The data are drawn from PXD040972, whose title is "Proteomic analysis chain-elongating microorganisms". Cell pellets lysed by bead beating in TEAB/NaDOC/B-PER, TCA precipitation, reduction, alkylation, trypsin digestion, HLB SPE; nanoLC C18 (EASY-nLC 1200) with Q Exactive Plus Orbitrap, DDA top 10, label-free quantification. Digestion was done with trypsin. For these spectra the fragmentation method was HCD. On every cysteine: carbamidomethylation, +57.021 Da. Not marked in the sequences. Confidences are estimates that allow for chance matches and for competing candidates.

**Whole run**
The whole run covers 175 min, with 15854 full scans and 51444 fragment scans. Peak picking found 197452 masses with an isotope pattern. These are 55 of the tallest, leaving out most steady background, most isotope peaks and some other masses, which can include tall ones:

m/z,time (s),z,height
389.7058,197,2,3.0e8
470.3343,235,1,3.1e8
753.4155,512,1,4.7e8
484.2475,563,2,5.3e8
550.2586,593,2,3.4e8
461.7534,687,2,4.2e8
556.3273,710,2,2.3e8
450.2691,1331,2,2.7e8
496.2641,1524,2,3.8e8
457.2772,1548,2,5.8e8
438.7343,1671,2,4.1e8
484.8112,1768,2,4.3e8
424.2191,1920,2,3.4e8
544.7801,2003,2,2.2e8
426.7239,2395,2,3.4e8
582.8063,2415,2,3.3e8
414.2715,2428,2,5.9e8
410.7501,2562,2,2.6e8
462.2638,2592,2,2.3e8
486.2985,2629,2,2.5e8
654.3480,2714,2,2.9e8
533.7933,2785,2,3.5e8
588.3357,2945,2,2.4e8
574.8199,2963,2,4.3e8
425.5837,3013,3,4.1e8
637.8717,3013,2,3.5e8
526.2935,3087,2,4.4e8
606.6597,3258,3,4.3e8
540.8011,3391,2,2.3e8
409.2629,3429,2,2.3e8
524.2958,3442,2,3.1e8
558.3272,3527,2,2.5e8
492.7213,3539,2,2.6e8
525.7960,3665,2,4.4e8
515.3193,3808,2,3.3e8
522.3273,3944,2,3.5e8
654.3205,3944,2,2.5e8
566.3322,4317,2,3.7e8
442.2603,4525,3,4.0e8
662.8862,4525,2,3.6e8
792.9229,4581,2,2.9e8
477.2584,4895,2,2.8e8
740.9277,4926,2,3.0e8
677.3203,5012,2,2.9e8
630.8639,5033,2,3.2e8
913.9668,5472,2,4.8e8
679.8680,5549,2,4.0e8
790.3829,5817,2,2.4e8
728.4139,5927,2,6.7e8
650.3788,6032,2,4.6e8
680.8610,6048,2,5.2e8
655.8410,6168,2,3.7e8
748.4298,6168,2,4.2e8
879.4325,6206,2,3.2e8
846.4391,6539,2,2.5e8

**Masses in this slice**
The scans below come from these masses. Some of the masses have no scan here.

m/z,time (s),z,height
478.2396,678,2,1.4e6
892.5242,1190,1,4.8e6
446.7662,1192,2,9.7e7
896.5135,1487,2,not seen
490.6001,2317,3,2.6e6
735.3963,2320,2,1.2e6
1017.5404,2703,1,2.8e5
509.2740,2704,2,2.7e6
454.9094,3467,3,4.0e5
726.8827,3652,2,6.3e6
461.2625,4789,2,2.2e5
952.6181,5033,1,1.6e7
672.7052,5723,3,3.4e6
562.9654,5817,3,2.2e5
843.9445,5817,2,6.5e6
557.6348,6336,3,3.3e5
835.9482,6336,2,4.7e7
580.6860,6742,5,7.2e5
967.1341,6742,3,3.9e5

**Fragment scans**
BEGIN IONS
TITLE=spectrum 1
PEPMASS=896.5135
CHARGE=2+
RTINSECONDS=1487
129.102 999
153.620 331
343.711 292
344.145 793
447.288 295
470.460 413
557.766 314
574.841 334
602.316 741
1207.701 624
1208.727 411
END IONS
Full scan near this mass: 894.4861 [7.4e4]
Labelled peaks: 129.102 is y1-H2O+ | 344.145 is b3+ | 602.316 is y5+ | 1207.701 is y11+
Ranking:
1. VEDIKPKPALVPDKDK (60%)

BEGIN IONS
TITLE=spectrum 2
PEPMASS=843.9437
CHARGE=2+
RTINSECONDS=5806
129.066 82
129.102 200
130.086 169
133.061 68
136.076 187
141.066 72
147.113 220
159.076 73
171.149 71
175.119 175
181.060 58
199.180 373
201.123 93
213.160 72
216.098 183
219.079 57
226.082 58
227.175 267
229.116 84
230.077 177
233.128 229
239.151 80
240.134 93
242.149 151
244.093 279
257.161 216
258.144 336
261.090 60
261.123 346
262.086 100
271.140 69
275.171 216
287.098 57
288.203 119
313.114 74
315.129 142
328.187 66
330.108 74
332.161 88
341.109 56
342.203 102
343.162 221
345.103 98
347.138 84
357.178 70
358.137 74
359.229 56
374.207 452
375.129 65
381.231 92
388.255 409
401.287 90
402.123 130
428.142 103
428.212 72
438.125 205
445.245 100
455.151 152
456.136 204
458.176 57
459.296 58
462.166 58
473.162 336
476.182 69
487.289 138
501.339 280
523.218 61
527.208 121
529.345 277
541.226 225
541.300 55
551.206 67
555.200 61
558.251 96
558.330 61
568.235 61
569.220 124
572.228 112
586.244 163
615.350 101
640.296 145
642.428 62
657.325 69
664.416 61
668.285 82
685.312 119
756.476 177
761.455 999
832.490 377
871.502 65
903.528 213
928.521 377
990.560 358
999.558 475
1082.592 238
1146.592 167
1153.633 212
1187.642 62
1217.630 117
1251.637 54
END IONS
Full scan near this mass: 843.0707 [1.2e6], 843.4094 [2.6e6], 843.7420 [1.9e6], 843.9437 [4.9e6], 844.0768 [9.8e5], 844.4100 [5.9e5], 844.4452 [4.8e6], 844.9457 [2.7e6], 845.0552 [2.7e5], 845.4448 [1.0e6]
Labelled peaks: 999.558 is y10+ | 928.521 is y9+ | 199.180 is a2+ | 529.345 is y5+ | 227.175 is b2+ | 1082.592 is y11-CH4SO+ | 1153.633 is y12-CH4SO+ | 756.476 is y7+ | 175.119 is y1+ | 1146.592 is y11+ | 288.203 is y2+ | 1217.630 is y12+ | 342.203 is b3+ | 401.287 is y3+ | 871.502 is y8+ | 642.428 is y6+ | 541.300 is b5+
Ranking:
1. LLDQAM[Oxidation]AGDNIGALLR (99%)

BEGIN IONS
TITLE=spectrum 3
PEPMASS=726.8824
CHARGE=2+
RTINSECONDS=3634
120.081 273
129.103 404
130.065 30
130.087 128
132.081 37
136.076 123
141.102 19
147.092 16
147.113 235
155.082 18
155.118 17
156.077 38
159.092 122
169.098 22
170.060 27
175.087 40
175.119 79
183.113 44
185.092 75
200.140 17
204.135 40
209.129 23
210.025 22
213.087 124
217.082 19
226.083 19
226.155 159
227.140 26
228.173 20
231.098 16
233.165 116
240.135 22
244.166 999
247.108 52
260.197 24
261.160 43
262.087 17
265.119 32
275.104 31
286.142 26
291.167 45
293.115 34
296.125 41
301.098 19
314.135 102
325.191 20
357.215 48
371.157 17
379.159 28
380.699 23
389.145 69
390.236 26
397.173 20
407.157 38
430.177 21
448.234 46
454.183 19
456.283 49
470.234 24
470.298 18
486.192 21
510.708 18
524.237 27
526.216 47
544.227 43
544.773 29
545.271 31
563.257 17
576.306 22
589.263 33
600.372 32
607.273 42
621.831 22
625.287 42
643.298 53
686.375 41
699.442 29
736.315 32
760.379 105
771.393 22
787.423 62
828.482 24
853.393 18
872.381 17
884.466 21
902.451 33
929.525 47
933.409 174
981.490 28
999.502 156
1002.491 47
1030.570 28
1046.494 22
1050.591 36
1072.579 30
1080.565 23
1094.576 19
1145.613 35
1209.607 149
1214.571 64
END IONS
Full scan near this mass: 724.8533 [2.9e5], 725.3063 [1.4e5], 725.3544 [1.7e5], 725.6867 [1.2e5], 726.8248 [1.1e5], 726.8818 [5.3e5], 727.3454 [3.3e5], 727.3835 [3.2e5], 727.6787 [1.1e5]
Labelled peaks: 244.166 is y2+ | 129.103 is y1-H2O+ | 147.113 is y1+ | 226.155 is y2-H2O+ | 1209.607 is b11+ | 130.087 is y1-NH3+ | 314.135 is int. PDT | 643.298 is int. PDTTEV | 456.283 is int. VKID | 357.215 is int. EVK | 929.525 is y8+ | 183.113 is a2+ | 544.227 is int. PDTTE | 607.273 is b6-H2O+ | 625.287 is b6+ | 296.125 is int. PDT-H2O | 1145.613 is y10+ | 600.372 is y5+ | 736.315 is b7-H2O+ | 699.442 is y6+ | 1030.570 is y9+ | 981.490 is b9+ | 524.237 is b5+ | 227.140 is y2-NH3+ | 828.482 is y7+ | 621.831 is y11++ | 1094.576 is b10+ | 853.393 is b8+ | 470.298 is int. EVKI
Ranking:
1. [Gln->pyro-Glu]-QVPDTTEVKIDPK (99%)

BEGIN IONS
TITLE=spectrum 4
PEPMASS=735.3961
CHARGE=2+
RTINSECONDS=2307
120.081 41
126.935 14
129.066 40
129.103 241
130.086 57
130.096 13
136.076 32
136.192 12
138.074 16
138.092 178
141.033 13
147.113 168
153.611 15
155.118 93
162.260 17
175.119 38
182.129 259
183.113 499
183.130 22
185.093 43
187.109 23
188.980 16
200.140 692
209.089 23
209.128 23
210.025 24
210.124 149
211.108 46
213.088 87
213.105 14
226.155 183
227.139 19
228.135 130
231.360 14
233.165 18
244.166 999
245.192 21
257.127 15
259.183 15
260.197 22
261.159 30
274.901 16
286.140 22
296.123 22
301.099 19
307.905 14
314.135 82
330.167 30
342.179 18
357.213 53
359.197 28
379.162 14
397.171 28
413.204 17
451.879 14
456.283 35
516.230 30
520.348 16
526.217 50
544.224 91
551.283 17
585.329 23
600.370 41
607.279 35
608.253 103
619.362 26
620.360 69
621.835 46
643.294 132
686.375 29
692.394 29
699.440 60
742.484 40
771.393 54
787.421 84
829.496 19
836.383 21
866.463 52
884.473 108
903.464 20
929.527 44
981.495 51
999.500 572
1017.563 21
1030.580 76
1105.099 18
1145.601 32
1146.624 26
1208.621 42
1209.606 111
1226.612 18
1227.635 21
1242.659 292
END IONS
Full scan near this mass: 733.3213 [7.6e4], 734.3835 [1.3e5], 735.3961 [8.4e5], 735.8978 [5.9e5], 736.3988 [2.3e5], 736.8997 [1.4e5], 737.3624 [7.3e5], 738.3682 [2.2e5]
Against scan 3, this peptide measures about 17.03 Da heavier. Shared peaks include scan 3's y1+, y2+, y5+, y6+, y8+, y9+, y10+ and y11++. Shifted by that mass: scan 3's b11+ to 1226.612.
Labelled peaks: 244.166 is y2+ | 200.140 is a2+ | 1242.659 is y11+ | 129.103 is y1-H2O+ | 226.155 is y2-H2O+ | 147.113 is y1+ | 210.124 is b2-H2O+ | 643.294 is int. PDTTEV | 228.135 is b2+ | 1209.606 is b11-NH3+ | 544.224 is int. PDTTE | 213.088 is int. PD | 314.135 is int. PDT | 1030.580 is y9+ | 699.440 is y6+ | 130.086 is y1-NH3+ | 357.213 is int. EVK | 981.495 is b9-NH3+ | 211.108 is b2-NH3+ | 621.835 is y11++ | 929.527 is y8+ | 185.093 is int. PD-CO | 1208.621 is b11-H2O+ | 600.370 is y5+ | 456.283 is int. VKID | 1145.601 is y10+ | 330.167 is int. TEV | 359.197 is y3+ | 296.123 is int. PDT-H2O | 227.139 is y2-NH3+ | 1226.612 is b11+ | 413.204 is int. VPDT
Ranking:
1. QVPDTTEVKIDPK (99%)

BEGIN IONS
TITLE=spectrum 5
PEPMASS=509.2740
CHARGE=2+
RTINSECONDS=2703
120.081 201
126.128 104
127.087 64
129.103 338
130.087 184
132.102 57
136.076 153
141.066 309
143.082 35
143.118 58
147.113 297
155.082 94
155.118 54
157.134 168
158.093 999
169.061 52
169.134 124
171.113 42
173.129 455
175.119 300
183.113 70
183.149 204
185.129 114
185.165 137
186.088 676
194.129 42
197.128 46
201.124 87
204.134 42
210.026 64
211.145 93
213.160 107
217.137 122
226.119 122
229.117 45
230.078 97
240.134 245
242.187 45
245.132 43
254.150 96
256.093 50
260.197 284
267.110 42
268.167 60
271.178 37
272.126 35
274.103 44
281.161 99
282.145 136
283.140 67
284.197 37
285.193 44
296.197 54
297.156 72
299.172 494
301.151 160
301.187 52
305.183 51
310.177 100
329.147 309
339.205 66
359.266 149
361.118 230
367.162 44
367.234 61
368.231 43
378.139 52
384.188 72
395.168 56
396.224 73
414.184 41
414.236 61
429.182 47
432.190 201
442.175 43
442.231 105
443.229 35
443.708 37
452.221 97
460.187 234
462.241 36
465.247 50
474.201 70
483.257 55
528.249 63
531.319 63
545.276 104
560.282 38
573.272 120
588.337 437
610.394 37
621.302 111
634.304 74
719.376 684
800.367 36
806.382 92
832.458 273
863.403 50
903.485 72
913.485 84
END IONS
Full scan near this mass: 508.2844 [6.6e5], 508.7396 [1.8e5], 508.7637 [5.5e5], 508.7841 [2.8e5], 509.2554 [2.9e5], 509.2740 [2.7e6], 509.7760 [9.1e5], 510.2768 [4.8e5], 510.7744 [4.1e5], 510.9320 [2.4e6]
Labelled peaks: 158.093 is a2+ | 719.376 is y7+ | 186.088 is b2+ | 299.172 is b3+ | 588.337 is y6+ | 129.103 is y1-H2O+ | 329.147 is int. GGDV | 147.113 is y1+ | 260.197 is y2+ | 832.458 is y8+ | 361.118 is int. MGGD | 130.087 is y1-NH3+ | 359.266 is y3+ | 282.145 is b3-NH3+ | 281.161 is b3-H2O+ | 230.078 is int. GGD | 531.319 is y5+ | 169.061 is b2-NH3+ | 242.187 is y2-H2O+ | 271.178 is a3+ | 272.126 is int. GDV
Ranking:
1. NAIMGGDVIK (99%)

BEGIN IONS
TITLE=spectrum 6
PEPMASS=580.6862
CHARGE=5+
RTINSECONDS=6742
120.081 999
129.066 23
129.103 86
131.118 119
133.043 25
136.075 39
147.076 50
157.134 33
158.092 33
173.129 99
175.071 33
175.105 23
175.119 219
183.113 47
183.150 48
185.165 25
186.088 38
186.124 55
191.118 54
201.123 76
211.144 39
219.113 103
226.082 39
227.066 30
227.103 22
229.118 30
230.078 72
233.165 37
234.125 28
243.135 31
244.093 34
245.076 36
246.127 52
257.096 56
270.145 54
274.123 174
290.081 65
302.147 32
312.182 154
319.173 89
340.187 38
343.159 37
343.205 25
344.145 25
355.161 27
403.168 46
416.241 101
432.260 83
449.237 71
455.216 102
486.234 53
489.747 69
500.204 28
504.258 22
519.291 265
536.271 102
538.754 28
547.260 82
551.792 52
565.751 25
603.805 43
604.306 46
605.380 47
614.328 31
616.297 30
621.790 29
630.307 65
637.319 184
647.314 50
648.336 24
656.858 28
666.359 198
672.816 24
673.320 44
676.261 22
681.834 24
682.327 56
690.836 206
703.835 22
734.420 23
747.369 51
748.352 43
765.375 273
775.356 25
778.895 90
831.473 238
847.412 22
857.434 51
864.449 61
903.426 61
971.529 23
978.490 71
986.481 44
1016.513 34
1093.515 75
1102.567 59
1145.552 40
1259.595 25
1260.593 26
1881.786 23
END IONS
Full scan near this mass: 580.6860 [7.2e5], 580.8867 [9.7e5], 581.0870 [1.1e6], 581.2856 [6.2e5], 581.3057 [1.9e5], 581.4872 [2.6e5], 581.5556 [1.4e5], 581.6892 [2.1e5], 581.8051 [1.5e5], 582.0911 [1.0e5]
Labelled peaks: 120.081 is Imm-F | 765.375 is y6+ | 175.119 is y1+ | 690.836 is y12++ | 637.319 is y5+ | 274.123 is b2+ | 312.182 is y2+ | 536.271 is y4+ | 173.129 is int. IS-CO | 547.260 is y9++ | 201.123 is int. IS | 1093.515 is y9+ | 230.078 is int. DN | 978.490 is y8+ | 449.237 is y3+ | 489.747 is y8++ | 290.081 is int. CE | 630.307 is b11++ | 864.449 is y7+ | 903.426 is b8+ | 682.327 is y12-NH3++ | 246.127 is a2+ | 647.314 is y11++ | 147.076 is int. SS-CO | 183.113 is int. IS-H2O | 403.168 is b3+ | 604.306 is y10++ iso1 | 748.352 is y6-NH3+ | 603.805 is y10++ | 1145.552 is b10+ | 226.082 is int. EN-H2O | 343.159 is int. LDN | 1016.513 is b9+ | 244.093 is int. EN | 175.071 is int. SS | 158.092 is y1-NH3+ | 243.135 is int. LE | 229.118 is int. LD | 621.790 is b11-NH3++ | 538.754 is y9-NH3++ | 1260.593 is b11+ iso1 | 133.043 is Imm-C(cam) | 1259.595 is b11+ | 681.834 is y12-H2O++ | 703.835 is b12++ | 847.412 is b15++ | 676.261 is b6+
Ranking:
1. ICESADKVLENFISSLDNVQTSHHR (99%)

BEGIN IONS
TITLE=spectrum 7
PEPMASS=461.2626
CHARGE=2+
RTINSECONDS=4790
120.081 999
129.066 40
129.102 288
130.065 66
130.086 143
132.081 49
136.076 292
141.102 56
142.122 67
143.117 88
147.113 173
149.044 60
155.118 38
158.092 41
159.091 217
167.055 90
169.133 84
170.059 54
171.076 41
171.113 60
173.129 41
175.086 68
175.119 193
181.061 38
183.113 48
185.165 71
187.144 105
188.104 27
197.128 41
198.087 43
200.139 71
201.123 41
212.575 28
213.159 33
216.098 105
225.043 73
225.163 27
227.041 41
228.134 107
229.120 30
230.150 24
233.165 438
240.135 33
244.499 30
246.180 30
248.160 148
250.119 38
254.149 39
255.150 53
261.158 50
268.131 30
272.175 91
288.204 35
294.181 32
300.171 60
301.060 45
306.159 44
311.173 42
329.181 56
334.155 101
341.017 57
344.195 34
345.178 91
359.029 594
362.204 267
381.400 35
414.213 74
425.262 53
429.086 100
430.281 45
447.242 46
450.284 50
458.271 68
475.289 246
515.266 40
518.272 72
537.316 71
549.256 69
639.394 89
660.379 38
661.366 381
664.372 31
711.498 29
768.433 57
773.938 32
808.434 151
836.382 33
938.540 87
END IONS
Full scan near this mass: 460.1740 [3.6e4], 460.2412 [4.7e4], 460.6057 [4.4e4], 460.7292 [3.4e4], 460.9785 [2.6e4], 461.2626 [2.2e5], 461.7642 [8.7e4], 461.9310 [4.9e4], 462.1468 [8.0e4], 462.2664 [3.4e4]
Labelled peaks: 120.081 is Imm-F | 233.165 is a2+ | 661.366 is y5+ | 129.102 is y1-H2O+ | 362.204 is y3+ | 475.289 is y4+ | 159.091 is Imm-W | 147.113 is y1+ | 808.434 is y6+ | 248.160 is y2+ | 130.086 is y1-NH3+ | 345.178 is y3-NH3+ | 414.213 is int. WLN | 329.181 is int. LNT | 261.158 is b2+ | 447.242 is b3+ | 311.173 is int. LNT-H2O | 344.195 is y3-H2O+ | 230.150 is y2-H2O+
Ranking:
1. IFWLNTK (98%)

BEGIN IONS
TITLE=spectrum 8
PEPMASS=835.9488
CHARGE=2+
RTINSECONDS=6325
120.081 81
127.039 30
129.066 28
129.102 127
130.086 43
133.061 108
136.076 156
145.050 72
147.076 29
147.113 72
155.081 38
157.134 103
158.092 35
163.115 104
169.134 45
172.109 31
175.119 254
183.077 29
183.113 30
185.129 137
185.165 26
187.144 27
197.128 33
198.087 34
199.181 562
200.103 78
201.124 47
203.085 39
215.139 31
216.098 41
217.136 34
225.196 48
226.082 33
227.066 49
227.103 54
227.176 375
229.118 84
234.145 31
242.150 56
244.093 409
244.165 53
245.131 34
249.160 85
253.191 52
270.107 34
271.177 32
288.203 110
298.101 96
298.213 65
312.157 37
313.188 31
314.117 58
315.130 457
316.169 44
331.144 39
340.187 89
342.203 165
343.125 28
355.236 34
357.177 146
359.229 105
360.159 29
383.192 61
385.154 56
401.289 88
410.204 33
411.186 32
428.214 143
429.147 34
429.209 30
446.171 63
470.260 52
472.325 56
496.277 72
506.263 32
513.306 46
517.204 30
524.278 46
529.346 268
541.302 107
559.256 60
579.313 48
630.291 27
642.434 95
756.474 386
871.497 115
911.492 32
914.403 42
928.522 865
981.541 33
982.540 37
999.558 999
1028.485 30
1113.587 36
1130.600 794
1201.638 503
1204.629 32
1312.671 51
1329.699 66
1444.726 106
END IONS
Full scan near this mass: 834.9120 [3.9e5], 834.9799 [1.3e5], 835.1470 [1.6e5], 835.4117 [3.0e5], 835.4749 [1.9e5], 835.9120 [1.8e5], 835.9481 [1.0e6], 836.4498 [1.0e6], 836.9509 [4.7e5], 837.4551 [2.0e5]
Relative to scan 2, the neutral mass is about 15.99 Da lighter. The peaks in common include scan 2's y2+, y3+, y5+, y6+, y7+, y8+, y9+ and y10+. Shifted by that mass: that scan's y11+ to 1130.600, y12+ to 1201.638.
Labelled peaks: 999.558 is y10+ | 928.522 is y9+ | 1130.600 is y11+ | 199.181 is a2+ | 1201.638 is y12+ | 315.130 is int. DQA | 244.093 is int. DQ | 756.474 is y7+ | 227.176 is b2+ | 529.346 is y5+ | 175.119 is y1+ | 342.203 is b3+ | 357.177 is int. LDQ | 428.214 is int. LDQA | 185.129 is int. AL | 871.497 is y8+ | 288.203 is y2+ | 541.302 is b5+ | 1444.726 is y14+ | 157.134 is int. AL-CO | 642.434 is y6+ | 401.289 is y3+ | 229.118 is int. LD | 200.103 is int. QA | 1329.699 is y13+ | 298.213 is int. ALL | 446.171 is int. DQAM | 472.325 is y4+ | 242.150 is int. IGA | 470.260 is b4+ | 1312.671 is y13-NH3+ | 201.124 is int. LD-CO | 524.278 is b5-NH3+ | 513.306 is a5+ | 216.098 is int. DQ-CO | 203.085 is int. AM | 331.144 is int. QAM | 982.540 is y10-NH3+ | 158.092 is y1-NH3+ | 355.236 is int. IGAL | 981.541 is y10-H2O+ | 911.492 is y9-NH3+ | 271.177 is y2-NH3+ | 172.109 is int. QA-CO | 129.066 is int. AG
Ranking:
1. LLDQAMAGDNIGALLR (99%)

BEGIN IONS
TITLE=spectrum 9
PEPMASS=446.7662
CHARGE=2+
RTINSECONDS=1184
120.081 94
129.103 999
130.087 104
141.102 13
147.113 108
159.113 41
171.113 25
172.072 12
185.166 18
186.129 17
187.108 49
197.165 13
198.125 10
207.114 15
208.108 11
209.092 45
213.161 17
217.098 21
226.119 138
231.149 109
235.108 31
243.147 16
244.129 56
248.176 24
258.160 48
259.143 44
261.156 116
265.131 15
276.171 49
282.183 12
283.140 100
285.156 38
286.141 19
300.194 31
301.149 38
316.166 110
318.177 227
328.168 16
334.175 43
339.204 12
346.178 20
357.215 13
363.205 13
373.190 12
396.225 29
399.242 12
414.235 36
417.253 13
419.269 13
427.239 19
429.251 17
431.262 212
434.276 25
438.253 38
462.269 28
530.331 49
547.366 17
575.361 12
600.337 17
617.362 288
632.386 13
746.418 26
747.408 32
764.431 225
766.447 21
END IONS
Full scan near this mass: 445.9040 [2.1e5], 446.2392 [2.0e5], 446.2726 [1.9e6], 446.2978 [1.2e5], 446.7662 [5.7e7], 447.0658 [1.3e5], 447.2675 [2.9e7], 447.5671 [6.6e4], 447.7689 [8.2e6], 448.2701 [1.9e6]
Labelled peaks: 129.103 is y1-H2O+ | 617.362 is y6+ | 318.177 is y3+ | 764.431 is y7+ | 431.262 is y4+ | 261.156 is y2+ | 316.166 is int. FSV-H2O | 147.113 is y1+ | 130.087 is y1-NH3+ | 120.081 is Imm-F | 244.129 is y2-NH3+ | 187.108 is int. SV | 530.331 is y5+ | 276.171 is b2+ | 258.160 is b2-H2O+ | 259.143 is b2-NH3+ | 334.175 is int. FSV | 159.113 is int. SV-CO | 285.156 is int. LGN | 301.149 is y3-NH3+ | 438.253 is p-NH3++ | 414.235 is y4-NH3+ | 747.408 is y7-NH3+ | 300.194 is int. SVL | 235.108 is int. FS | 462.269 is b4+ | 746.418 is b7+ | 171.113 is int. LG | 434.276 is a4+ | 248.176 is a2+ | 217.098 is int. FS-H2O | 346.178 is b3-NH3+ | 185.166 is int. VL-CO | 600.337 is y6-NH3+ | 213.161 is int. VL | 243.147 is y2-H2O+ | 207.114 is int. FS-CO | 357.215 is int. SVLG | 363.205 is b3+ | 282.183 is int. SVL-H2O | 575.361 is b5+ | 172.072 is int. GN
Ranking:
1. KFSVLGNK (99%)

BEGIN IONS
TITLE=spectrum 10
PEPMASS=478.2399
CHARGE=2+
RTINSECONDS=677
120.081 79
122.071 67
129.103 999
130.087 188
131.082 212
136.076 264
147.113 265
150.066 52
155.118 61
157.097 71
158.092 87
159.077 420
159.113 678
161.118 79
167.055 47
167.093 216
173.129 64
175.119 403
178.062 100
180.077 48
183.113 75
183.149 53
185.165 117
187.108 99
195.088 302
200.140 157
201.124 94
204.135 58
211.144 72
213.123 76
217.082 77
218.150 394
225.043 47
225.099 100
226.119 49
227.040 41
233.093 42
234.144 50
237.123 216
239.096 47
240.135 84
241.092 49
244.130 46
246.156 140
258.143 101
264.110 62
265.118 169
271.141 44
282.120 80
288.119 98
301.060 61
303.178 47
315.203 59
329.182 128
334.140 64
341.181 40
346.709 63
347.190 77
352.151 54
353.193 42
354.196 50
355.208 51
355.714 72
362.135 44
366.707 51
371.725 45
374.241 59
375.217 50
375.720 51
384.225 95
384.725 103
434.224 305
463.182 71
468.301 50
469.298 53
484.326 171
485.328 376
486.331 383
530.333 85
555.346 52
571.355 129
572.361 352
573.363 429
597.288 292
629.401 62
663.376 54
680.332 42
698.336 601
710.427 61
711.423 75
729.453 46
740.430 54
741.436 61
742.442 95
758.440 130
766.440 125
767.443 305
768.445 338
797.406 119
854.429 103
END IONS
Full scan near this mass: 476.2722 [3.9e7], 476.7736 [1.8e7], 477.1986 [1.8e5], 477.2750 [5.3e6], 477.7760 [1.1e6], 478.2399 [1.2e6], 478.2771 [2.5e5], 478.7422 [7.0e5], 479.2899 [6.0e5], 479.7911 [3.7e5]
Labelled peaks: 129.103 is y1-H2O+ | 698.336 is y6+ | 159.077 is b2+ | 218.150 is y2+ | 434.224 is y4+ | 597.288 is y5+ | 147.113 is y1+ | 136.076 is Imm-Y | 131.082 is a2+ | 130.087 is y1-NH3+ | 200.140 is y2-H2O+ | 329.182 is y3-H2O+ | 797.406 is y7+ | 854.429 is y8+ | 258.143 is b3+ | 288.119 is int. SEA | 201.124 is y2-NH3+ | 240.135 is b3-H2O+ | 347.190 is y3+ | 334.140 is int. TYS-H2O | 352.151 is int. TYS | 680.332 is y6-H2O+ | 341.181 is b4-H2O+
Ranking:
1. TGVTYSEAK (99%)

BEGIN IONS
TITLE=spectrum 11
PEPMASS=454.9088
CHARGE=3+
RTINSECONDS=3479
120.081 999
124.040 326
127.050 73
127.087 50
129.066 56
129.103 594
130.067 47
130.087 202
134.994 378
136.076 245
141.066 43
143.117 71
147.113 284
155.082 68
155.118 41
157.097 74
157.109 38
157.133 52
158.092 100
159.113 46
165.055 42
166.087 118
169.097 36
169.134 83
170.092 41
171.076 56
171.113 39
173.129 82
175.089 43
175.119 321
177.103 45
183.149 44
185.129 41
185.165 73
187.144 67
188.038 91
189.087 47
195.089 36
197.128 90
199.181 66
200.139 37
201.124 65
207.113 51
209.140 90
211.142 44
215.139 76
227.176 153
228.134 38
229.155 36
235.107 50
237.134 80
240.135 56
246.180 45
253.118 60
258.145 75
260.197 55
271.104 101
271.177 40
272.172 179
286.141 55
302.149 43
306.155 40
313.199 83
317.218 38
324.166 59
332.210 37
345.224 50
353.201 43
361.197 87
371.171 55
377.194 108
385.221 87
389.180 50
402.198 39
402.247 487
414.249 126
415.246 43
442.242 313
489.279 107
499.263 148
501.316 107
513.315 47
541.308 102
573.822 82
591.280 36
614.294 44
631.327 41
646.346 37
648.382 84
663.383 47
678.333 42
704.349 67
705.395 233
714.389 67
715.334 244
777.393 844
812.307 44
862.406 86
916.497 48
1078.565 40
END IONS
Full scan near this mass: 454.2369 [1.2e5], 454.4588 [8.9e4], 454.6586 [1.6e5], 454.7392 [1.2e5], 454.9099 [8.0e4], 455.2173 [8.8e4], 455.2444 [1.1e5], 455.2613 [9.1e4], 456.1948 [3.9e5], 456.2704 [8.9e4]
Labelled peaks: 120.081 is Imm-F | 402.247 is y4+ | 175.119 is y1+ | 715.334 is b6+ | 499.263 is int. DNRI | 501.316 is y5+ | 158.092 is y1-NH3+ | 385.221 is y4-NH3+ | 862.406 is b7+ | 648.382 is y6+ | 573.822 is y10++ | 345.224 is y3+ | 189.087 is a2+ | 631.327 is y11++ | 271.177 is y2-NH3+ | 228.134 is int. GGI | 157.109 is y1-H2O+
Ranking:
1. TDNRIDFVGGIR (99%)

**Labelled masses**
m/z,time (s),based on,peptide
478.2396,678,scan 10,TGVTYSEAK
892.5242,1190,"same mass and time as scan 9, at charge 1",KFSVLGNK
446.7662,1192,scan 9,KFSVLGNK
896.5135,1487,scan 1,VEDIKPKPALVPDKDK (uncertain)
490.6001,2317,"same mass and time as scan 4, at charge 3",QVPDTTEVKIDPK
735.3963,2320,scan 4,QVPDTTEVKIDPK
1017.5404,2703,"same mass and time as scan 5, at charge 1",NAIMGGDVIK
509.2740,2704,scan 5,NAIMGGDVIK
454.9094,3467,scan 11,TDNRIDFVGGIR
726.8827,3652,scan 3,[Gln->pyro-Glu]-QVPDTTEVKIDPK
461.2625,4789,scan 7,IFWLNTK
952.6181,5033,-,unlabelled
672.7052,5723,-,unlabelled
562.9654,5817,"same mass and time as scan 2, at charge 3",LLDQAM[Oxidation]AGDNIGALLR
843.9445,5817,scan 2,LLDQAM[Oxidation]AGDNIGALLR
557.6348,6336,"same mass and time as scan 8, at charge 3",LLDQAMAGDNIGALLR
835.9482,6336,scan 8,LLDQAMAGDNIGALLR
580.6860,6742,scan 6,ICESADKVLENFISSLDNVQTSHHR
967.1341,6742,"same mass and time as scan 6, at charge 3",ICESADKVLENFISSLDNVQTSHHR